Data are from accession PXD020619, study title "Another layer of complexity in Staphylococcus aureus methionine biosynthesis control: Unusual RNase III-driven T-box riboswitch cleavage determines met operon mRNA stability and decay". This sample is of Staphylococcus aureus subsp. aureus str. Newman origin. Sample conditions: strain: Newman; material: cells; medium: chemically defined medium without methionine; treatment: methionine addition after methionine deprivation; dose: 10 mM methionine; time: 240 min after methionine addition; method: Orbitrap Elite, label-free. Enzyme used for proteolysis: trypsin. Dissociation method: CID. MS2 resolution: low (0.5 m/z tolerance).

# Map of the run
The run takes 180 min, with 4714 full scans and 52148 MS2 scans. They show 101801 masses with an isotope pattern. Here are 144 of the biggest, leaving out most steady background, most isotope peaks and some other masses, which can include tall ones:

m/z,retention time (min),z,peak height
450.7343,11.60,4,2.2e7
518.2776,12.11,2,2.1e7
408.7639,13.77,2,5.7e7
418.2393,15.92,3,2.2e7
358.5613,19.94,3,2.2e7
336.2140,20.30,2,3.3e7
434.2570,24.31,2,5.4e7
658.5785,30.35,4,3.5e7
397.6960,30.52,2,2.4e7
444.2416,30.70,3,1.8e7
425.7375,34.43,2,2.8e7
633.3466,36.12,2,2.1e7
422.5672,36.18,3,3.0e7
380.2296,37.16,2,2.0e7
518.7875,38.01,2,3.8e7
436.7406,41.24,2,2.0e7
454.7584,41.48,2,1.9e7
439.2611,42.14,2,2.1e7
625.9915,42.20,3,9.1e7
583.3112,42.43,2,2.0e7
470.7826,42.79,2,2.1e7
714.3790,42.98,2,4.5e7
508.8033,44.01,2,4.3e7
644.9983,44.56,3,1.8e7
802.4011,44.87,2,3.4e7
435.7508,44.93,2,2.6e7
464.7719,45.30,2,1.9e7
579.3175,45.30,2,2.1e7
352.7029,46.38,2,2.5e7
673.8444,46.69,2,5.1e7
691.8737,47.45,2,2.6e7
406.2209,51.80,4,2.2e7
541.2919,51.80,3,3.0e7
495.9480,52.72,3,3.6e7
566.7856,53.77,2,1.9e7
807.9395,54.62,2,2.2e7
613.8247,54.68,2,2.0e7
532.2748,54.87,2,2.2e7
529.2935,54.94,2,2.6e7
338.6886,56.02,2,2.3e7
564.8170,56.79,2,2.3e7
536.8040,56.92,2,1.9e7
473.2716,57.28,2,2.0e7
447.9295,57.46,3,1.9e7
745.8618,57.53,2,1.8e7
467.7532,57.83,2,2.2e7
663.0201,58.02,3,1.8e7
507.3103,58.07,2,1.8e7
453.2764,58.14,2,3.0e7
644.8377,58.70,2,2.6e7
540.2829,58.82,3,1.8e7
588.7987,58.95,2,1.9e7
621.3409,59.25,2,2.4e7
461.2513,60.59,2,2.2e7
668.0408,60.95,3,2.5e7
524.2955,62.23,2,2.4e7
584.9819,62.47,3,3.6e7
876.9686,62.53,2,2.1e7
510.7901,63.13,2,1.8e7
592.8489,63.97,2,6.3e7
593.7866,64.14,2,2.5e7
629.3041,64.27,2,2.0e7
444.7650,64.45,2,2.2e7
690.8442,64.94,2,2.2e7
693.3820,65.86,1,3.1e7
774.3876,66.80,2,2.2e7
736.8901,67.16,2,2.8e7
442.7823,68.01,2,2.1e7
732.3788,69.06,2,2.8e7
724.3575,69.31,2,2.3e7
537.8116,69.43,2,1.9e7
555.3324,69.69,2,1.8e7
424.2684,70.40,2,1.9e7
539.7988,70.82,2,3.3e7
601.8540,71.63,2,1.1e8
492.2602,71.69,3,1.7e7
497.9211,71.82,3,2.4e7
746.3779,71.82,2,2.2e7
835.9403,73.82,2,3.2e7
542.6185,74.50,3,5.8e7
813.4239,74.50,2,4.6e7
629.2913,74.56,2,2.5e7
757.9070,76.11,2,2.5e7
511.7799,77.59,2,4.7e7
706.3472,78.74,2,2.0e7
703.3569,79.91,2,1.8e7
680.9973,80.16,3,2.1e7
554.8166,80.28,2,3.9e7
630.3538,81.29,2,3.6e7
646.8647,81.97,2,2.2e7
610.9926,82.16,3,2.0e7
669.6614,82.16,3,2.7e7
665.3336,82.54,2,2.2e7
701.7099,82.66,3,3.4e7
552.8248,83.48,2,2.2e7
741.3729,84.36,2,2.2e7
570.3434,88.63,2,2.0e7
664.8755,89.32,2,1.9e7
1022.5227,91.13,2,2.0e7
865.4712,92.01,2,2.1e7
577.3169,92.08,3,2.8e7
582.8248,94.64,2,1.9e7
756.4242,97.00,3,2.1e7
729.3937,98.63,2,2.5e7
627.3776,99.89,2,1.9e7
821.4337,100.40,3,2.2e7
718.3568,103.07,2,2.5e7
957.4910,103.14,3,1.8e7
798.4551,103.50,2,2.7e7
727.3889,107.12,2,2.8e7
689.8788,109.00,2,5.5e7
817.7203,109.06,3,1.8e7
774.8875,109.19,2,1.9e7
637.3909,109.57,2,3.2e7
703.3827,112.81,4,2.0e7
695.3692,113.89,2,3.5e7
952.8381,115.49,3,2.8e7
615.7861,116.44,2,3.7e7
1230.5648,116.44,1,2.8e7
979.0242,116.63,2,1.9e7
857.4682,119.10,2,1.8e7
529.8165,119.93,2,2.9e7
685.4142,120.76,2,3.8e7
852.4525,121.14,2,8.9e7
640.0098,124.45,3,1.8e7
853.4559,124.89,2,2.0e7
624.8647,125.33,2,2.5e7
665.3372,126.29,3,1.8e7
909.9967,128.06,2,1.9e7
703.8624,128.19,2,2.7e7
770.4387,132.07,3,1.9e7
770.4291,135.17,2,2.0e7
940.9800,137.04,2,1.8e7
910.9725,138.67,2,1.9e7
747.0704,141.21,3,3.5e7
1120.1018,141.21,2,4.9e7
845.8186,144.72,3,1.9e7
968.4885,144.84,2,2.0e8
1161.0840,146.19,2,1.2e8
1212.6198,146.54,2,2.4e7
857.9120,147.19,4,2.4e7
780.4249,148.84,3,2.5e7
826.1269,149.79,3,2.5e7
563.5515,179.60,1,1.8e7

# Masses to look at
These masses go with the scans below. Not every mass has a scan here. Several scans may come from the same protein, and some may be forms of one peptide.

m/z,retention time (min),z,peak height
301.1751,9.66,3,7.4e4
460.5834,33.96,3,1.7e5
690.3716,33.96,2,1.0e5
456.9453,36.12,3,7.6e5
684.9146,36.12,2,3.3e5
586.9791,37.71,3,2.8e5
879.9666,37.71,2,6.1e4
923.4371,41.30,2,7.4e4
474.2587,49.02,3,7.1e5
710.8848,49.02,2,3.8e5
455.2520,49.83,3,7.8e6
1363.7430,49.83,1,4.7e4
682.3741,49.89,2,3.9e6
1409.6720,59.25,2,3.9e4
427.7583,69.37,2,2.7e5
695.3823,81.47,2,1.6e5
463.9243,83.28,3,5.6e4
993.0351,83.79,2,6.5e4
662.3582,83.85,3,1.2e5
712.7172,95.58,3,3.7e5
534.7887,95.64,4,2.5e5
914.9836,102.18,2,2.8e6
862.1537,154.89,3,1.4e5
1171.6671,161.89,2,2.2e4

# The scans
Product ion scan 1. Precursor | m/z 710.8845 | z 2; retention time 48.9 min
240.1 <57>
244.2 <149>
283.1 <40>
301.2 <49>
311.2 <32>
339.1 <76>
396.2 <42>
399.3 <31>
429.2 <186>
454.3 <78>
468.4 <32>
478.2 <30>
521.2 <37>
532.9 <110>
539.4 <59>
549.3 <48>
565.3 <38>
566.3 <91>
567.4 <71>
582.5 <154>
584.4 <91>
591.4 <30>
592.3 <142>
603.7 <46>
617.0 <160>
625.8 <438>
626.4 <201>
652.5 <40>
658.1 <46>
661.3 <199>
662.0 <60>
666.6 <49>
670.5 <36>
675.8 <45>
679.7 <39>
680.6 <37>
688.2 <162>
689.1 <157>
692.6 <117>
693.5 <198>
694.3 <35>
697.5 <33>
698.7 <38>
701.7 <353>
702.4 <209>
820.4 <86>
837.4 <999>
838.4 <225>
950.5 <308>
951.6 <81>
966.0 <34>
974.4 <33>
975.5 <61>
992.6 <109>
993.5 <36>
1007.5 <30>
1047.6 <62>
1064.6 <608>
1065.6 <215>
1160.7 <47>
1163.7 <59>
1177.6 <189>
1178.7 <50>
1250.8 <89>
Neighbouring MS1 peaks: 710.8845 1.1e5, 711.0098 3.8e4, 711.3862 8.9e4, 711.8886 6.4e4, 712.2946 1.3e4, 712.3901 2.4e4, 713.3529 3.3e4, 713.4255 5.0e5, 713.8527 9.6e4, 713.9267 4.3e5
Annotated peaks:
| m/z | ion |
|---|---|
| 244.2 | y2 |
| 429.2 | y3 |
| 592.3 | y4 |
| 837.4 | y6 |
| 950.5 | y7 |
| 1064.6 | y8 |
| 532.9 | y8++ |
| 1163.7 | y9 |
| 582.5 | y9++ |
| 1250.8 | y10 |
| 625.8 | y10++ |
| 661.3 | y11++ |
| 584.4 | b6 |
| 992.6 | b9 |
| 1177.6 | b10 |
| 820.4 | y6-NH3 |
| 1047.6 | y8-NH3 |
| 617.0 | y10-H2O++ |
| 240.1 | b3-H2O |
| 339.1 | b4-H2O |
| 454.3 | b5-NH3 |
| 566.3 | b6-H2O |
| 697.5 | b7-H2O |
| 974.4 | b9-H2O |
| 975.5 | b9-NH3 |
| 1160.7 | b10-NH3 |
| 701.7 | precursor-H2O++ |
| 838.4 | y6 13C |
| 951.6 | y7 13C |
| 993.5 | b9 13C |
| 1065.6 | y8 13C |
| 1178.7 | b10 13C |
What it could be: {"VASVNIMNYK(+57.02)PK": 0.90}

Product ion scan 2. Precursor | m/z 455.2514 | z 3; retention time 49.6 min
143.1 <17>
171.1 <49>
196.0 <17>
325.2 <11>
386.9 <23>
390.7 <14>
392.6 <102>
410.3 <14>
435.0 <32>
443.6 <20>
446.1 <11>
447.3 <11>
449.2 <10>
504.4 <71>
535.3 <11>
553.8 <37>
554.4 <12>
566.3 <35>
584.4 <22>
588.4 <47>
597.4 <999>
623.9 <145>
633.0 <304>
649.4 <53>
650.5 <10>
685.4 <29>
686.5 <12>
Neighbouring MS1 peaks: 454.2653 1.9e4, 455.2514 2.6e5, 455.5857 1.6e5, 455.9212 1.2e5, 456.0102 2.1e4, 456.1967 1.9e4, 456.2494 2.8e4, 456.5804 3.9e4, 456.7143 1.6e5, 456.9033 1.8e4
Compared with scan 1, this peptide measures about 57.02 Da lighter. The peaks in common include that scan's b6. Moved by the same mass, divided by the ion's charge: that scan's y8++ to 504.4, y9++ to 553.8, y10++ to 597.4, y11++ to 633.0.
Annotated peaks:
| m/z | ion |
|---|---|
| 649.4 | y5 |
| 504.4 | y8++ |
| 553.8 | y9++ |
| 597.4 | y10++ |
| 633.0 | y11++ |
| 171.1 | b2 |
| 584.4 | b6 |
| 588.4 | y10-H2O++ |
| 392.6 | y10-H2O+++ |
| 623.9 | y11-H2O++ |
| 566.3 | b6-H2O |
| 650.5 | y5 13C |
What it could be: {"VASVNIMNYKPK": 0.99}

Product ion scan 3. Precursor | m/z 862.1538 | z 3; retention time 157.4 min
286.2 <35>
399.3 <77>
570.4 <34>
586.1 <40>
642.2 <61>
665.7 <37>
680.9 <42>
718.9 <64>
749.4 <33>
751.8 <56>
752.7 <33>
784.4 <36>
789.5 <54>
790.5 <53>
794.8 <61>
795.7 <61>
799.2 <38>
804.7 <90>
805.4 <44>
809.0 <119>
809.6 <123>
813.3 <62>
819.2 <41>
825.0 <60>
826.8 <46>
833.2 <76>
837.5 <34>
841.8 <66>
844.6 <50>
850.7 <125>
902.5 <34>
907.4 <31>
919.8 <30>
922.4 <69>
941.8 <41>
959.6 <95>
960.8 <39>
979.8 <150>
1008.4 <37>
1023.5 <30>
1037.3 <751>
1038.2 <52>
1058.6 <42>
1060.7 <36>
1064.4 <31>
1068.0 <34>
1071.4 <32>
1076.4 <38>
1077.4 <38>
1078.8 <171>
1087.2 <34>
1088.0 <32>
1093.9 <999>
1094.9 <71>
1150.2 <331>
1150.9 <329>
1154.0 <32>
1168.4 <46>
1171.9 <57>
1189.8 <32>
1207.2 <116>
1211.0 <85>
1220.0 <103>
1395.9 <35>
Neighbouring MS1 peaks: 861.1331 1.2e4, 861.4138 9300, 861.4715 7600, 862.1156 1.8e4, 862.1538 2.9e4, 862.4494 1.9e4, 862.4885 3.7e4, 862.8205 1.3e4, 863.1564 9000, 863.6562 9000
Annotated peaks:
| m/z | ion |
|---|---|
| 844.6 | y8 |
| 1058.6 | y10 |
| 1171.9 | y11 |
| 809.0 | y16++ |
| 979.8 | y19++ |
| 1037.3 | y20++ |
| 1093.9 | y21++ |
| 1150.2 | y22++ |
| 1207.2 | y23++ |
| 804.7 | y23+++ |
| 286.2 | b3 |
| 399.3 | b4 |
| 1220.0 | b24++ |
| 837.5 | b8-H2O |
| 1211.0 | b24-H2O++ |
What it could be: {"TAIIIDDIIDTAGTITLAAQALKDK": 0.99}

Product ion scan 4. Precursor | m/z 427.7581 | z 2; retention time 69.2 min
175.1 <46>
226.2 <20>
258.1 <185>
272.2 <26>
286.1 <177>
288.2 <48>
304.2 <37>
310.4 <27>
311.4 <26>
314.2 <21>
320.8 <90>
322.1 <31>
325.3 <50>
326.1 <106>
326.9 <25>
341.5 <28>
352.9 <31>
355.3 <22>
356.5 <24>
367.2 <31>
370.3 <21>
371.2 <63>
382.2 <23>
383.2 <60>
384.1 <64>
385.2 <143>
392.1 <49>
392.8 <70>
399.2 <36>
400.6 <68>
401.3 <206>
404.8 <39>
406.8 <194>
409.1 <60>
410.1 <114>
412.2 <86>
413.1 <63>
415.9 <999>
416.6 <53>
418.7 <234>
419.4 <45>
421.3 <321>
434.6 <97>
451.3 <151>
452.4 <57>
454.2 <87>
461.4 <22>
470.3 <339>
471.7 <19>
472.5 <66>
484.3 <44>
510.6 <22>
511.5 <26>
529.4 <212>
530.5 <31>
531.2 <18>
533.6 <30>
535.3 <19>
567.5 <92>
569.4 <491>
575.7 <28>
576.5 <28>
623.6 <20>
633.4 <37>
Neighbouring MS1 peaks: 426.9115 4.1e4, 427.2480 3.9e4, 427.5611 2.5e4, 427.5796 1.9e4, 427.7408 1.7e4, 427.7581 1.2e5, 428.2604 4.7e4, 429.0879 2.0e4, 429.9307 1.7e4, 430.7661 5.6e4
Annotated peaks: no assignments
What it could be: none found

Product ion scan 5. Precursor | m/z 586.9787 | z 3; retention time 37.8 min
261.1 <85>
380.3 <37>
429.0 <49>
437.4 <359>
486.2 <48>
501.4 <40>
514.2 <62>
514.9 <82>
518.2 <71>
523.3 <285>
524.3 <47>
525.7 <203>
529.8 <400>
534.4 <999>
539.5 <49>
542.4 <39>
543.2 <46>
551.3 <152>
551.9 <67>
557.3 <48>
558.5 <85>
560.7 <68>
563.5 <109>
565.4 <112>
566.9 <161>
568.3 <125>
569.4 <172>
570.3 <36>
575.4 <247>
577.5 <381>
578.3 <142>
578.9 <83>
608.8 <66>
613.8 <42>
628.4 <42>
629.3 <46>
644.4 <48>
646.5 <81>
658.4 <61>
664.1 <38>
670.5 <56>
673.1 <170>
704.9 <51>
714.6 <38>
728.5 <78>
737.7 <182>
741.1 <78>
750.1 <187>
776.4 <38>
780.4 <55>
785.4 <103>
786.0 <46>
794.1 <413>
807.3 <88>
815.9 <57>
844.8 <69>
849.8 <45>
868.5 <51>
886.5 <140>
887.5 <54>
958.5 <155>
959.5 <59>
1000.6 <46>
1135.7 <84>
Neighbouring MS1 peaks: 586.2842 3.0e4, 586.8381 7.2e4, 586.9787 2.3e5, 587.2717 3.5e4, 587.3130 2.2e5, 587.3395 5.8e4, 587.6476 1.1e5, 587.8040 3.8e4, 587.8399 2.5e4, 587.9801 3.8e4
Annotated peaks:
| m/z | ion |
|---|---|
| 261.1 | y2 |
| 518.2 | y4 |
| 646.5 | y5 |
| 380.3 | y6++ |
| 437.4 | y7++ |
| 551.3 | y9++ |
| 608.8 | y10++ |
| 673.1 | y11++ |
| 737.7 | y12++ |
| 794.1 | y13++ |
| 529.8 | y13+++ |
| 563.5 | y14+++ |
| 543.2 | b5 |
| 658.4 | b6 |
| 886.5 | b8 |
| 1000.6 | b9 |
| 750.1 | b13++ |
| 807.3 | b14++ |
| 628.4 | y5-H2O |
| 629.3 | y5-NH3 |
| 868.5 | b8-H2O |
| 887.5 | b8 13C |
What it could be: {"ATLEKDIDNLQKENK": 0.99}

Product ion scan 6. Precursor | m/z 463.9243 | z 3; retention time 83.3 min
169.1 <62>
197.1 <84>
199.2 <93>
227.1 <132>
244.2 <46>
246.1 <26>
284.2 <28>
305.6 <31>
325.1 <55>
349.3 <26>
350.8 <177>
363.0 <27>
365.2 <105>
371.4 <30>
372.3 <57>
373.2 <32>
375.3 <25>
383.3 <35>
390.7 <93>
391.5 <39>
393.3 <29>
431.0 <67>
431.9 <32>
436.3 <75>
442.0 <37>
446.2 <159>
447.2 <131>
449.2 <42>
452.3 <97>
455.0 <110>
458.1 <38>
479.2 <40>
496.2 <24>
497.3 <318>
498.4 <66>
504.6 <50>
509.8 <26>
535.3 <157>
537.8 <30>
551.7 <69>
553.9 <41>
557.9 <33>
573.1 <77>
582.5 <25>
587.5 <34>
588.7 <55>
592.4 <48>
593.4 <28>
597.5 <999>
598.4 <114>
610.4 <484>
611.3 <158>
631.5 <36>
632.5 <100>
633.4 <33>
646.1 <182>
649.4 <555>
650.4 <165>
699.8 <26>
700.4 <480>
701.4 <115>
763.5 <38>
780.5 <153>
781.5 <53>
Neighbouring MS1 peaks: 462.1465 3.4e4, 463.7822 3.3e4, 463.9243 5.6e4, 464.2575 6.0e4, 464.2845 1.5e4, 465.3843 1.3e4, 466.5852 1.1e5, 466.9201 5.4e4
Relative to scan 2, this peptide measures about 26.02 Da heavier. Shared peaks include that scan's y5, y9++ and y10++. Shifted by that mass: that scan's b2 to 197.1, b6 to 610.4.
Annotated peaks:
| m/z | ion |
|---|---|
| 244.2 | y2 |
| 372.3 | y3 |
| 535.3 | y4 |
| 649.4 | y5 |
| 780.5 | y6 |
| 390.7 | y6++ |
| 553.9 | y9++ |
| 597.5 | y10++ |
| 197.1 | b2 |
| 284.2 | b3 |
| 383.3 | b4 |
| 497.3 | b5 |
| 610.4 | b6 |
| 305.6 | b6++ |
| 227.1 | y2-NH3 |
| 365.2 | b4-H2O |
| 479.2 | b5-H2O |
| 592.4 | b6-H2O |
| 169.1 | a2 |
| 498.4 | b5 13C |
| 611.3 | b6 13C |
| 650.4 | y5 13C |
| 781.5 | y6 13C |
What it could be: {"(+26.02)-VASVNIMNYKPK": 0.85, "anything else": 0.15}

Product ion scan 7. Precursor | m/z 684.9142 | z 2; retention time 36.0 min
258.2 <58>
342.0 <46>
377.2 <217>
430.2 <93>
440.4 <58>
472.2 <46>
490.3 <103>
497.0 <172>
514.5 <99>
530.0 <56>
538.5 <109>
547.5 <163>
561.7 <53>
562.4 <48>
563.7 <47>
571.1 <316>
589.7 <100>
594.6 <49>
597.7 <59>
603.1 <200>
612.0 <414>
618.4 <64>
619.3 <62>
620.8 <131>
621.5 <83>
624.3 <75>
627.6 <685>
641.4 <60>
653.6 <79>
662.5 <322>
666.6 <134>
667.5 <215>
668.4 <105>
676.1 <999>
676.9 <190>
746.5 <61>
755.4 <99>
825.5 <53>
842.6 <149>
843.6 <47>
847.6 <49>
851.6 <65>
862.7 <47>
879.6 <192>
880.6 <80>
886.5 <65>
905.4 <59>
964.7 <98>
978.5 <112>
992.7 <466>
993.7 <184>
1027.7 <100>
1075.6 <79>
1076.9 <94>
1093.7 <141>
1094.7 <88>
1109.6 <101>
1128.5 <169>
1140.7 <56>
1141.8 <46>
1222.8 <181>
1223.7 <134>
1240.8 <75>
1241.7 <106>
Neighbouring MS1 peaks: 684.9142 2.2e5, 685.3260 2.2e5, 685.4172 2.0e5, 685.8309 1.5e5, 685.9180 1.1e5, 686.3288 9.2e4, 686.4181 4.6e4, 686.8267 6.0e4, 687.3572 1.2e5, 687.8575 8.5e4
Annotated peaks:
| m/z | ion |
|---|---|
| 377.2 | y3 |
| 490.3 | y4 |
| 842.6 | y7 |
| 1027.7 | y8 |
| 514.5 | y8++ |
| 1140.7 | y9 |
| 571.1 | y9++ |
| 627.6 | y10++ |
| 879.6 | b7 |
| 992.7 | b8 |
| 497.0 | b8++ |
| 1093.7 | b9 |
| 547.5 | b9++ |
| 1222.8 | b10 |
| 612.0 | b10++ |
| 258.2 | y2-H2O |
| 472.2 | y4-H2O |
| 825.5 | y7-NH3 |
| 618.4 | y10-H2O++ |
| 862.7 | b7-NH3 |
| 851.6 | a7 |
| 676.1 | precursor-H2O++ |
| 843.6 | y7 13C |
| 880.6 | b7 13C |
| 993.7 | b8 13C |
| 1094.7 | b9 13C |
| 1141.8 | y9 13C |
| 1223.7 | b10 13C |
What it could be: {"DILK(+57.02)RPVITEK": 0.90}

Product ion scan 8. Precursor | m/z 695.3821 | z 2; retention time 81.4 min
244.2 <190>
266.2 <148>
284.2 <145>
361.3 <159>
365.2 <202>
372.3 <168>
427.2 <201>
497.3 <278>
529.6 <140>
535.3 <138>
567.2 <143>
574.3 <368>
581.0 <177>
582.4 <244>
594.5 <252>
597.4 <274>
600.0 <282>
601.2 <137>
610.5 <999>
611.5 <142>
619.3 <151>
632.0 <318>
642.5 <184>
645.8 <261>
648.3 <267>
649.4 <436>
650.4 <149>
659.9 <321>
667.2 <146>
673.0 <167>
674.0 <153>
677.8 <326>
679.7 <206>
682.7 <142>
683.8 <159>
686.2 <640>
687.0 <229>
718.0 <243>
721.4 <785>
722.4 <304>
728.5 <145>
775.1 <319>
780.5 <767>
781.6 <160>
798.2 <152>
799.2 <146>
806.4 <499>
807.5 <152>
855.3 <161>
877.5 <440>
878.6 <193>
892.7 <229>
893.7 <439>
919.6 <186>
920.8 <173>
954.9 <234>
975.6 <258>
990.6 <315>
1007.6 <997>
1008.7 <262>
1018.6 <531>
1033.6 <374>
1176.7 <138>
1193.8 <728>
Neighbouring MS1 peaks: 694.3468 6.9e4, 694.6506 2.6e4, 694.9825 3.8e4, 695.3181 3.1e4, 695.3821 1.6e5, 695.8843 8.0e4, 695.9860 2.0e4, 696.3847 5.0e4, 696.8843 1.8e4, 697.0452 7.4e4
The same neutral mass as scan 6, in a different charge state, but 2 min earlier. Shared peaks include that scan's b5, b6, y2, y3, y4, y5, y6 and y10++.
Annotated peaks:
| m/z | ion |
|---|---|
| 244.2 | y2 |
| 372.3 | y3 |
| 535.3 | y4 |
| 649.4 | y5 |
| 780.5 | y6 |
| 893.7 | y7 |
| 1007.6 | y8 |
| 1193.8 | y10 |
| 597.4 | y10++ |
| 284.2 | b3 |
| 497.3 | b5 |
| 610.5 | b6 |
| 1018.6 | b9 |
| 1176.7 | y10-NH3 |
| 266.2 | b3-H2O |
| 365.2 | b4-H2O |
| 582.4 | a6 |
| 686.2 | precursor-H2O++ |
| 611.5 | b6 13C |
| 650.4 | y5 13C |
| 781.6 | y6 13C |
| 1008.7 | y8 13C |
What it could be: {"(+26.02)-VASVNIMNYKPK": 0.75, "anything else": 0.25}

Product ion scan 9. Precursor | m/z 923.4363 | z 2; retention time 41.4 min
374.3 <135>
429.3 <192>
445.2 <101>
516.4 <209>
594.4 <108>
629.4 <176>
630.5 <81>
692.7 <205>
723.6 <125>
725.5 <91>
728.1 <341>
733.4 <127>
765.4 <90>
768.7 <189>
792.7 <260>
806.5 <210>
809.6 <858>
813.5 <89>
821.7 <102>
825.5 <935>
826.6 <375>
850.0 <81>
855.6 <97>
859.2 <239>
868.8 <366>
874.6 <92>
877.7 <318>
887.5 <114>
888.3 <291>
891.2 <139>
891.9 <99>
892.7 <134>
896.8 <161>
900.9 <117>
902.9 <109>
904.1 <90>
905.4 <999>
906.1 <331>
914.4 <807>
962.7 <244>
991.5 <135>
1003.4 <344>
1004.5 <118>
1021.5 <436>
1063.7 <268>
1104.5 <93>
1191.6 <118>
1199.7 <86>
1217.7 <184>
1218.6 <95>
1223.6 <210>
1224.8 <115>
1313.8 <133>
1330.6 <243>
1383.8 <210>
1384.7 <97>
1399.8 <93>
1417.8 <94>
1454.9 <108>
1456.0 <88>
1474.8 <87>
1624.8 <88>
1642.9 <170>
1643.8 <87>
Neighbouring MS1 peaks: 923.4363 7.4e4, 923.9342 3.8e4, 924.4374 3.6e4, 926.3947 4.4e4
Annotated peaks: no assignments
What it could be: no reliable match

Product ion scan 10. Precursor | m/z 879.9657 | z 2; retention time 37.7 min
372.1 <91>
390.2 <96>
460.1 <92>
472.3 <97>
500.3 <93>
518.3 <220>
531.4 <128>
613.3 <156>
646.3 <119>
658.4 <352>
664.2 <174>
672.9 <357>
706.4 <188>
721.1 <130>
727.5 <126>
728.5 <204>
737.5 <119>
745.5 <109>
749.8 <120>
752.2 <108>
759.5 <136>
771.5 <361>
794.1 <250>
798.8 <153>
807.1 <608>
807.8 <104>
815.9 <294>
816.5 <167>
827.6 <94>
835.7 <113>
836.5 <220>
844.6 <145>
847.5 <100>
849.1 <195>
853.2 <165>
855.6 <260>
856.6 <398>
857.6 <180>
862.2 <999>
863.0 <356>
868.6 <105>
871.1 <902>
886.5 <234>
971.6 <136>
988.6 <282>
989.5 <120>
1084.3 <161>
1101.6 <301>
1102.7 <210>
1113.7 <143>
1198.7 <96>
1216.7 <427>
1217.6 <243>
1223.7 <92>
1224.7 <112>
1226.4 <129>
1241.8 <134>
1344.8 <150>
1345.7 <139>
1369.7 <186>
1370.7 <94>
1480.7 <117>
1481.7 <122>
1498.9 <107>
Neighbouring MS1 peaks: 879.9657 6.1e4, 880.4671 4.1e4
Same neutral mass as scan 5, in a different charge state and at about the same time. The peaks in common include scan 5's b6, b8, b14++, y4, y5, y11++, y12++ and y13++.
Annotated peaks:
| m/z | ion |
|---|---|
| 390.2 | y3 |
| 518.3 | y4 |
| 646.3 | y5 |
| 759.5 | y6 |
| 988.6 | y8 |
| 1101.6 | y9 |
| 1216.7 | y10 |
| 1344.8 | y11 |
| 672.9 | y11++ |
| 737.5 | y12++ |
| 794.1 | y13++ |
| 844.6 | y14++ |
| 658.4 | b6 |
| 771.5 | b7 |
| 886.5 | b8 |
| 1113.7 | b10 |
| 1241.8 | b11 |
| 1369.7 | b12 |
| 1498.9 | b13 |
| 807.1 | b14++ |
| 500.3 | y4-H2O |
| 971.6 | y8-NH3 |
| 1198.7 | y10-H2O |
| 868.6 | b8-H2O |
| 1223.7 | b11-H2O |
| 1224.7 | b11-NH3 |
| 1480.7 | b13-H2O |
| 1481.7 | b13-NH3 |
| 871.1 | precursor-H2O++ |
| 989.5 | y8 13C |
| 1102.7 | y9 13C |
| 1217.6 | y10 13C |
| 1345.7 | y11 13C |
| 1370.7 | b12 13C |
What it could be: {"ATLEKDIDNLQKENK": 0.99}

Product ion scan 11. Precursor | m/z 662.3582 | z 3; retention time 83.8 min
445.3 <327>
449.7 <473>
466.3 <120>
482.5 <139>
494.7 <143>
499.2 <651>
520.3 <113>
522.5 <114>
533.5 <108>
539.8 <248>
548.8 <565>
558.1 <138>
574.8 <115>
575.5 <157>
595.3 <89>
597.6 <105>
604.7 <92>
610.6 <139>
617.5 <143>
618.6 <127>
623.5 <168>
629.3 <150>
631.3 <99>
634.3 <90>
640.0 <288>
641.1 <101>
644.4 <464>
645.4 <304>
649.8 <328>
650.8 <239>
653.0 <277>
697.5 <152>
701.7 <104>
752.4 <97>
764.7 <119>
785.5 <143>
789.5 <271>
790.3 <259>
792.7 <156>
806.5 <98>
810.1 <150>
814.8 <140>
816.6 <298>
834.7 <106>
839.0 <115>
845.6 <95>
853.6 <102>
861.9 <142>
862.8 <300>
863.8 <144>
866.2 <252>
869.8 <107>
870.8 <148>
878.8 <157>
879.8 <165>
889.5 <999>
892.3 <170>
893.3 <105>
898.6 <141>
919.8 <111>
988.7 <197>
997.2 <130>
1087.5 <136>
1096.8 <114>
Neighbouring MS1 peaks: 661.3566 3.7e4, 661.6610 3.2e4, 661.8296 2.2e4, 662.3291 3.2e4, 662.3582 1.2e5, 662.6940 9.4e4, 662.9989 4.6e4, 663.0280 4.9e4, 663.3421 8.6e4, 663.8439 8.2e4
Annotated peaks:
| m/z | ion |
|---|---|
| 466.3 | y4 |
| 629.3 | y5 |
| 889.5 | y7 |
| 445.3 | y7++ |
| 988.7 | y8 |
| 879.8 | y16++ |
| 785.5 | b8 |
| 898.6 | b9 |
| 449.7 | b9++ |
| 499.2 | b10++ |
| 1096.8 | b11 |
| 548.8 | b11++ |
| 597.6 | b12++ |
| 870.8 | b16++ or y16-H2O++ |
What it could be: {"RASAATINIVVPYYGYAR": 0.99}

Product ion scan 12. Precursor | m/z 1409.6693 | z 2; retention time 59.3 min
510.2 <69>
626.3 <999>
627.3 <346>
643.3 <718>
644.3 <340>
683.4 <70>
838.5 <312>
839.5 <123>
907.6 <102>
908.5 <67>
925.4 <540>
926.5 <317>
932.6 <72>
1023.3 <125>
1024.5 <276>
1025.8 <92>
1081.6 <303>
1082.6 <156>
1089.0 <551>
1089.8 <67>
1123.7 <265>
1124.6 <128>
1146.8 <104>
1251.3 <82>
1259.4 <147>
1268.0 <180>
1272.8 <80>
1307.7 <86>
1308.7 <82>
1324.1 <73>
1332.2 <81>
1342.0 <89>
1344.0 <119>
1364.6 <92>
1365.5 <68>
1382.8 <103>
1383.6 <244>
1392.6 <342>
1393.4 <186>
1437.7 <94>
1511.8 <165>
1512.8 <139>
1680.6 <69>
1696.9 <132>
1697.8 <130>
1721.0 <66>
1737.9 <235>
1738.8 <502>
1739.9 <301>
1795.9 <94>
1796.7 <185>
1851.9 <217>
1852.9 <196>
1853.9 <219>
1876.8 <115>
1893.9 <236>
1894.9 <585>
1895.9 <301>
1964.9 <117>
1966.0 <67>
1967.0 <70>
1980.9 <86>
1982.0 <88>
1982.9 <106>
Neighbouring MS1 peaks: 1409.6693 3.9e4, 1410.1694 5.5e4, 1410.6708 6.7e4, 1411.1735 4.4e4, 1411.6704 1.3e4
Annotated peaks:
| m/z | ion |
|---|---|
| 626.3 | y6 |
| 838.5 | y8 |
| 925.4 | y9 |
| 1024.5 | y10 |
| 1123.7 | y11 |
| 1382.8 | y13 |
| 1511.8 | y14 |
| 1737.9 | y16 |
| 1851.9 | y17 |
| 1964.9 | y18 |
| 1268.0 | y23++ |
| 643.3 | b5 |
| 1081.6 | b9 |
| 1307.7 | b11 |
| 1893.9 | b16 |
| 1980.9 | b17 |
| 907.6 | y9-H2O |
| 1364.6 | y13-H2O |
| 1721.0 | y16-NH3 |
| 1332.2 | y24-H2O++ |
| 510.2 | b4-H2O |
| 1876.8 | b16-NH3 |
| 627.3 | y6 13C |
| 644.3 | b5 13C |
| 839.5 | y8 13C |
| 926.5 | y9 13C |
| 1082.6 | b9 13C |
| 1124.6 | y11 13C |
| 1308.7 | b11 13C |
| 1365.5 | y13-H2O 13C |
| 1512.8 | y14 13C |
| 1852.9 | y17 13C |
| 1966.0 | y18 13C |
| 1982.0 | b17 13C |
What it could be: {"HFKDDPNINPEEC(+57.02)VVVSPDHGGVTR": 0.99}

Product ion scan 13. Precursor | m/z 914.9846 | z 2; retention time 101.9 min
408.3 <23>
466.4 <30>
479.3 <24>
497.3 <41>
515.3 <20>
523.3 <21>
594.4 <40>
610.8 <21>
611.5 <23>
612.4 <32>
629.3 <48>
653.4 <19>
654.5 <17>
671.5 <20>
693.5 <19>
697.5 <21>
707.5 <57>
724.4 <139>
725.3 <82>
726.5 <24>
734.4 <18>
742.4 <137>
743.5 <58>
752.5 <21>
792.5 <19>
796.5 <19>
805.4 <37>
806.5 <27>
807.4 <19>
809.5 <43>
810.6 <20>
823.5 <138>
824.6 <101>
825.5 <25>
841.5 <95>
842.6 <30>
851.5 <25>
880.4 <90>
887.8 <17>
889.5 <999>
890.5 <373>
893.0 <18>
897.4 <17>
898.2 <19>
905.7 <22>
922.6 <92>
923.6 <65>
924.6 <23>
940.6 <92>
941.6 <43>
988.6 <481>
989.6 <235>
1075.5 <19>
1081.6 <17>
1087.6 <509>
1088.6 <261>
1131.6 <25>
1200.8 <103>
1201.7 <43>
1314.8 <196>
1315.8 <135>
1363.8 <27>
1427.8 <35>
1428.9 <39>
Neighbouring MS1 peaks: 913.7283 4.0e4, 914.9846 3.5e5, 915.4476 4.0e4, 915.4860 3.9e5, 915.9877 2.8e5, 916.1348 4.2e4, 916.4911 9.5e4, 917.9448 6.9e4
Compared with scan 11, the neutral mass is about 156.10 Da lighter. Shared peaks include scan 11's y4, y7 and y8. Shifted by that mass: scan 11's b9 to 742.4 (b8 here), b11 to 940.6 (b10 here).
Annotated peaks:
| m/z | ion |
|---|---|
| 466.4 | y4 |
| 889.5 | y7 |
| 988.6 | y8 |
| 1087.6 | y9 |
| 1314.8 | y11 |
| 1427.8 | y12 |
| 742.4 | b8 |
| 841.5 | b9 |
| 940.6 | b10 |
| 1363.8 | b13 |
| 497.3 | b6-H2O |
| 724.4 | b8-H2O |
| 823.5 | b9-H2O |
| 922.6 | b10-H2O |
| 1200.8 | b12 or y10 |
| 725.3 | b8-H2O 13C |
| 743.5 | b8 13C |
| 842.6 | b9 13C |
| 890.5 | y7 13C |
| 941.6 | b10 13C |
| 989.6 | y8 13C |
| 1088.6 | y9 13C |
| 1315.8 | y11 13C |
| 1428.9 | y12 13C |
What it could be: {"ASAATINIVVPYYGYAR": 0.99}

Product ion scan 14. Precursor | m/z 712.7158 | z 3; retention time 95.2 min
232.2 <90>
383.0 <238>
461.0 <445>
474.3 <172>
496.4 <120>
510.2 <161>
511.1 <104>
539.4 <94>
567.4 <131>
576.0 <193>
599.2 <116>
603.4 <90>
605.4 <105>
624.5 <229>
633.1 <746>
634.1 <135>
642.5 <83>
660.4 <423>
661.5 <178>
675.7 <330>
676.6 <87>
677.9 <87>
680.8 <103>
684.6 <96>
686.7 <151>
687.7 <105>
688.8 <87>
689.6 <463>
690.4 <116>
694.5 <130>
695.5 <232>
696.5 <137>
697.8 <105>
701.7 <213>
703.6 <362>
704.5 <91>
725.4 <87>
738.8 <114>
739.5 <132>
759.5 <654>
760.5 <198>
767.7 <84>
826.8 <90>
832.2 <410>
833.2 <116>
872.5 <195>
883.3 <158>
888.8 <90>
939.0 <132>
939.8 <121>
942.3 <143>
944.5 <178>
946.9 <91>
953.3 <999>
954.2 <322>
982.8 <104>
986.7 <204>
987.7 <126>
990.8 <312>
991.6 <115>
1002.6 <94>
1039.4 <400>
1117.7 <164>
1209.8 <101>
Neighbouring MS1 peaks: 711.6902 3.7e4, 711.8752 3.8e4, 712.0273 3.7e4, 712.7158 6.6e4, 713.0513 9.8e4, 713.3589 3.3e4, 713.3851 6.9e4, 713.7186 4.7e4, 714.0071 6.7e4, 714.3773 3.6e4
Annotated peaks:
| m/z | ion |
|---|---|
| 232.2 | y2 |
| 474.3 | y4 |
| 603.4 | y5 |
| 660.4 | y6 |
| 759.5 | y7 |
| 872.5 | y8 |
| 986.7 | y9 |
| 1117.7 | y10 |
| 942.3 | y17++ |
| 990.8 | y18++ |
| 461.0 | b8++ |
| 576.0 | b10++ |
| 633.1 | b11++ |
| 689.6 | b12++ |
| 767.7 | b14++ |
| 832.2 | b15++ |
| 888.8 | b16++ |
| 953.3 | b17++ |
| 661.5 | y6 13C |
| 760.5 | y7 13C |
| 987.7 | y9 13C |
What it could be: {"RPRPNVAEVMNIVGEIEGR": 0.99}

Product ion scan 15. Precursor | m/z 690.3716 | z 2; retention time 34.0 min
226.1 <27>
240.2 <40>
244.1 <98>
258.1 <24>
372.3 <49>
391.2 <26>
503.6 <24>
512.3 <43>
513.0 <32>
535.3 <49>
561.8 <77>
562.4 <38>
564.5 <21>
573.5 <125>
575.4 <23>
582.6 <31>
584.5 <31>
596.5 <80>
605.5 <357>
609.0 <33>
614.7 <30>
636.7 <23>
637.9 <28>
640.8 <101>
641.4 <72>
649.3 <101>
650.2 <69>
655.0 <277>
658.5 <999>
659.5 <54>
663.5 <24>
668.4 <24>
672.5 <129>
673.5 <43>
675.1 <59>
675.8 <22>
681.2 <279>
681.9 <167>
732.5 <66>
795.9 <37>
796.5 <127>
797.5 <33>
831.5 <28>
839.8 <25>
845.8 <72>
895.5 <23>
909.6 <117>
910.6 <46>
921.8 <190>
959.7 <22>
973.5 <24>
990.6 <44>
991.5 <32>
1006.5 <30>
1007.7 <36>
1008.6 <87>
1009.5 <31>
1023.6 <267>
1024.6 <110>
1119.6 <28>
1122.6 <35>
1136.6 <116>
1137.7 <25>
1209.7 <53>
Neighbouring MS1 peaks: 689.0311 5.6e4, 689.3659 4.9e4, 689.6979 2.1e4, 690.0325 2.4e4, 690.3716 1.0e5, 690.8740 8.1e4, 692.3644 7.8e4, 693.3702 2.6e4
Compared with scan 2, the neutral mass is about 16.00 Da heavier. Recurring here: scan 2's b6 and y5. Shifted by that mass, divided by the ion's charge: scan 2's y10++ to 605.5, y11++ to 640.8.
Annotated peaks:
| m/z | ion |
|---|---|
| 244.1 | y2 |
| 372.3 | y3 |
| 535.3 | y4 |
| 649.3 | y5 |
| 796.5 | y6 |
| 909.6 | y7 |
| 1023.6 | y8 |
| 1122.6 | y9 |
| 1209.7 | y10 |
| 605.5 | y10++ |
| 640.8 | y11++ |
| 258.1 | b3 |
| 584.5 | b6 |
| 1008.6 | b9 |
| 1136.6 | b10 |
| 226.1 | y2-H2O |
| 1006.5 | y8-NH3 |
| 240.2 | b3-H2O |
| 990.6 | b9-H2O |
| 1119.6 | b10-NH3 |
| 681.2 | precursor-H2O++ |
| 797.5 | y6 13C |
| 910.6 | y7 13C |
| 1009.5 | b9 13C |
| 1024.6 | y8 13C |
| 1137.7 | b10 13C |
What it could be: {"VASVNIM(+15.99)NYKPK": 0.99}

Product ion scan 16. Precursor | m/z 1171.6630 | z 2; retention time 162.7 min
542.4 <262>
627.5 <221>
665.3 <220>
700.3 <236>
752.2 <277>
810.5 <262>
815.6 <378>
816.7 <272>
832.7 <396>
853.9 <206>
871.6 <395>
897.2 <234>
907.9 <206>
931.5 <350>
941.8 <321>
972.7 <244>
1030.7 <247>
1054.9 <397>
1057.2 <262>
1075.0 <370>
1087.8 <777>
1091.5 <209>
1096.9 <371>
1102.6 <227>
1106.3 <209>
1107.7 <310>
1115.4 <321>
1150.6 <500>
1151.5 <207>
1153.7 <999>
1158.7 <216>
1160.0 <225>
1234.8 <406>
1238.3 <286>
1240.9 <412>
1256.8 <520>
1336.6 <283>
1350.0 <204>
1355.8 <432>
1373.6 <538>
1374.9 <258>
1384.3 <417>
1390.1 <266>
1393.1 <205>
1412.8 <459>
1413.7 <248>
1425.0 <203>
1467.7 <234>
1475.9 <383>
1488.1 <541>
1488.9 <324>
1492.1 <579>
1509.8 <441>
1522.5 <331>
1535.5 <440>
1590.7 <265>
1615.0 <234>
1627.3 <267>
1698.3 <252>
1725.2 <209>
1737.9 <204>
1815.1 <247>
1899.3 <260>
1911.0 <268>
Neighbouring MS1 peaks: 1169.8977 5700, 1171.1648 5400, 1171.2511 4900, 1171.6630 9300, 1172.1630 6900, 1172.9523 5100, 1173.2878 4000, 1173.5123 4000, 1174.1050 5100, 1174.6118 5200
Annotated peaks:
| m/z | ion |
|---|---|
| 1030.7 | y10 |
| 1087.8 | y11 |
| 1158.7 | y12 |
| 1374.9 | y14 |
| 1488.1 | y15 |
| 972.7 | y19++ |
| 627.5 | b6 |
What it could be: {"TAIIIDDIIDTAGTITLAAQ(+0.98)ALK": 0.45, "anything else": 0.55}

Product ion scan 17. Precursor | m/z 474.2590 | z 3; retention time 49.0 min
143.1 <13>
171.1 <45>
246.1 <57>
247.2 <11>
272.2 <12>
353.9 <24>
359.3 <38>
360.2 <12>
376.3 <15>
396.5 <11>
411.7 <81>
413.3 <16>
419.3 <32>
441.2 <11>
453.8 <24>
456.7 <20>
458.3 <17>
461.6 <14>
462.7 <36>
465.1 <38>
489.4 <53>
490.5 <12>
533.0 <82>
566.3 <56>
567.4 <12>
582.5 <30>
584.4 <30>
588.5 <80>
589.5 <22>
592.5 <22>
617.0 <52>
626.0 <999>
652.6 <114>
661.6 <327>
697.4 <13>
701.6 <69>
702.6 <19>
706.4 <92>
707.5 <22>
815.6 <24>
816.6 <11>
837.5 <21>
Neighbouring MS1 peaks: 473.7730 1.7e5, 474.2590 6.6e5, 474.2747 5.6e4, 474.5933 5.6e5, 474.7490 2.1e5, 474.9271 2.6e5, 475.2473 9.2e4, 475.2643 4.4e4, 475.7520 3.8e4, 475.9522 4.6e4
Same neutral mass as scan 1, in a different charge state and at about the same time. Shared peaks include scan 1's b6, y4, y6, y8++, y9++, y10++ and y11++.
Annotated peaks:
| m/z | ion |
|---|---|
| 592.5 | y4 |
| 706.4 | y5 |
| 353.9 | y5++ |
| 837.5 | y6 |
| 419.3 | y6++ |
| 533.0 | y8++ |
| 582.5 | y9++ |
| 626.0 | y10++ |
| 661.6 | y11++ |
| 171.1 | b2 |
| 584.4 | b6 |
| 617.0 | y10-H2O++ |
| 411.7 | y10-H2O+++ |
| 652.6 | y11-H2O++ |
| 566.3 | b6-H2O |
| 567.4 | b6-H2O 13C |
| 707.5 | y5 13C |
What it could be: {"VASVNIMNYK(+57.02)PK": 0.70, "anything else": 0.30}

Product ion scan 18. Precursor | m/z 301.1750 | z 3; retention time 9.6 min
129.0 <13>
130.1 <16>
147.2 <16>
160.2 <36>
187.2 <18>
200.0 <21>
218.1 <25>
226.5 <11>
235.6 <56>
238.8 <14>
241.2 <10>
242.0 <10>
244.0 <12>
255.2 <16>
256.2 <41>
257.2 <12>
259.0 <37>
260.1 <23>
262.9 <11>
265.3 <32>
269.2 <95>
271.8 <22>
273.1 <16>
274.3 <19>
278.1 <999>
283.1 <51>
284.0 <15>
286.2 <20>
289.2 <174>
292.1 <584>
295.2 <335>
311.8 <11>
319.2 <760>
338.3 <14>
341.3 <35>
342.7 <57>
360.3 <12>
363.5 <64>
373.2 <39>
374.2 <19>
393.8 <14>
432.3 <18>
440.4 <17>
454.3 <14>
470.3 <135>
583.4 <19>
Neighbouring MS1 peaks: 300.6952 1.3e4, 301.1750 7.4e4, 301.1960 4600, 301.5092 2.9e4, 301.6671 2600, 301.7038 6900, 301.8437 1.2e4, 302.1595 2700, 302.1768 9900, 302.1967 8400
Annotated peaks:
| m/z | ion |
|---|---|
| 218.1 | y2 |
| 319.2 | y3 |
| 160.2 | y3++ |
| 265.3 | y5++ |
| 373.2 | b3 |
| 470.3 | b4 |
| 235.6 | b4++ |
| 292.1 | b5++ |
| 342.7 | b6++ |
| 256.2 | y5-H2O++ |
| 295.2 | precursor-H2O+++ |
What it could be: {"SREPITAK": 0.99}

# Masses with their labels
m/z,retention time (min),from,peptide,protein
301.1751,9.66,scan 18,SREPITAK,prs
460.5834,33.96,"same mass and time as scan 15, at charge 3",VASVNIM(+15.99)NYKPK,rplW
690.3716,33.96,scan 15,VASVNIM(+15.99)NYKPK,rplW
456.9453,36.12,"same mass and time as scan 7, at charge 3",DILK(+57.02)RPVITEK,rplW
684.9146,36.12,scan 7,DILK(+57.02)RPVITEK,rplW
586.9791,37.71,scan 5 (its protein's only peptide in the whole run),ATLEKDIDNLQKENK,Uncharacterized protein (A0A0H3KEY0) (rests on one peptide)
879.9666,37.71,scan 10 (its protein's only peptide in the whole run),ATLEKDIDNLQKENK,Uncharacterized protein (A0A0H3KEY0) (rests on one peptide)
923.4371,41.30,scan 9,unlabelled,-
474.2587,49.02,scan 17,VASVNIMNYK(+57.02)PK (uncertain),"rplW, if the peptide is right"
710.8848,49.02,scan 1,VASVNIMNYK(+57.02)PK,rplW
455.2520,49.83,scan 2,VASVNIMNYKPK,rplW
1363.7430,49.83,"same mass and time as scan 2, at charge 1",VASVNIMNYKPK,rplW
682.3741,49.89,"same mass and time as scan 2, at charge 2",VASVNIMNYKPK,rplW
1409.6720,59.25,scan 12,HFKDDPNINPEEC(+57.02)VVVSPDHGGVTR,prs
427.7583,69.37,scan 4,unlabelled,-
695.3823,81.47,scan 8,(+26.02)-VASVNIMNYKPK (uncertain),"rplW, if the peptide is right"
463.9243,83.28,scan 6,(+26.02)-VASVNIMNYKPK,rplW
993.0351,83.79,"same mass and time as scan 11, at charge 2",RASAATINIVVPYYGYAR,prs
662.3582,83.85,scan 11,RASAATINIVVPYYGYAR,prs
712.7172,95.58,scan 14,RPRPNVAEVMNIVGEIEGR,prs
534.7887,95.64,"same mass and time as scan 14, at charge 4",RPRPNVAEVMNIVGEIEGR,prs
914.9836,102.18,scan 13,ASAATINIVVPYYGYAR,prs
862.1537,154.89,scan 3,TAIIIDDIIDTAGTITLAAQALKDK,prs
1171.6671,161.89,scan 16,TAIIIDDIIDTAGTITLAAQ(+0.98)ALK (only a guess),"prs, if the peptide is right"

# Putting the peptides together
- Scans 1, 2, 6, 7 and 15: 2 peptides of Large ribosomal subunit protein uL23 (rplW, A6QJ90). These scans cover residues 5-15 and 50-61 of its 91 residues. Scans 8 and 17 may belong here too.
- Scans 3, 11, 12, 13, 14 and 18: 6 peptides of Ribose-phosphate pyrophosphokinase (prs, P65236). These scans cover residues 86-103, 110-117, 161-185 and 204-247 of its 321 residues. Scan 16 may belong here too.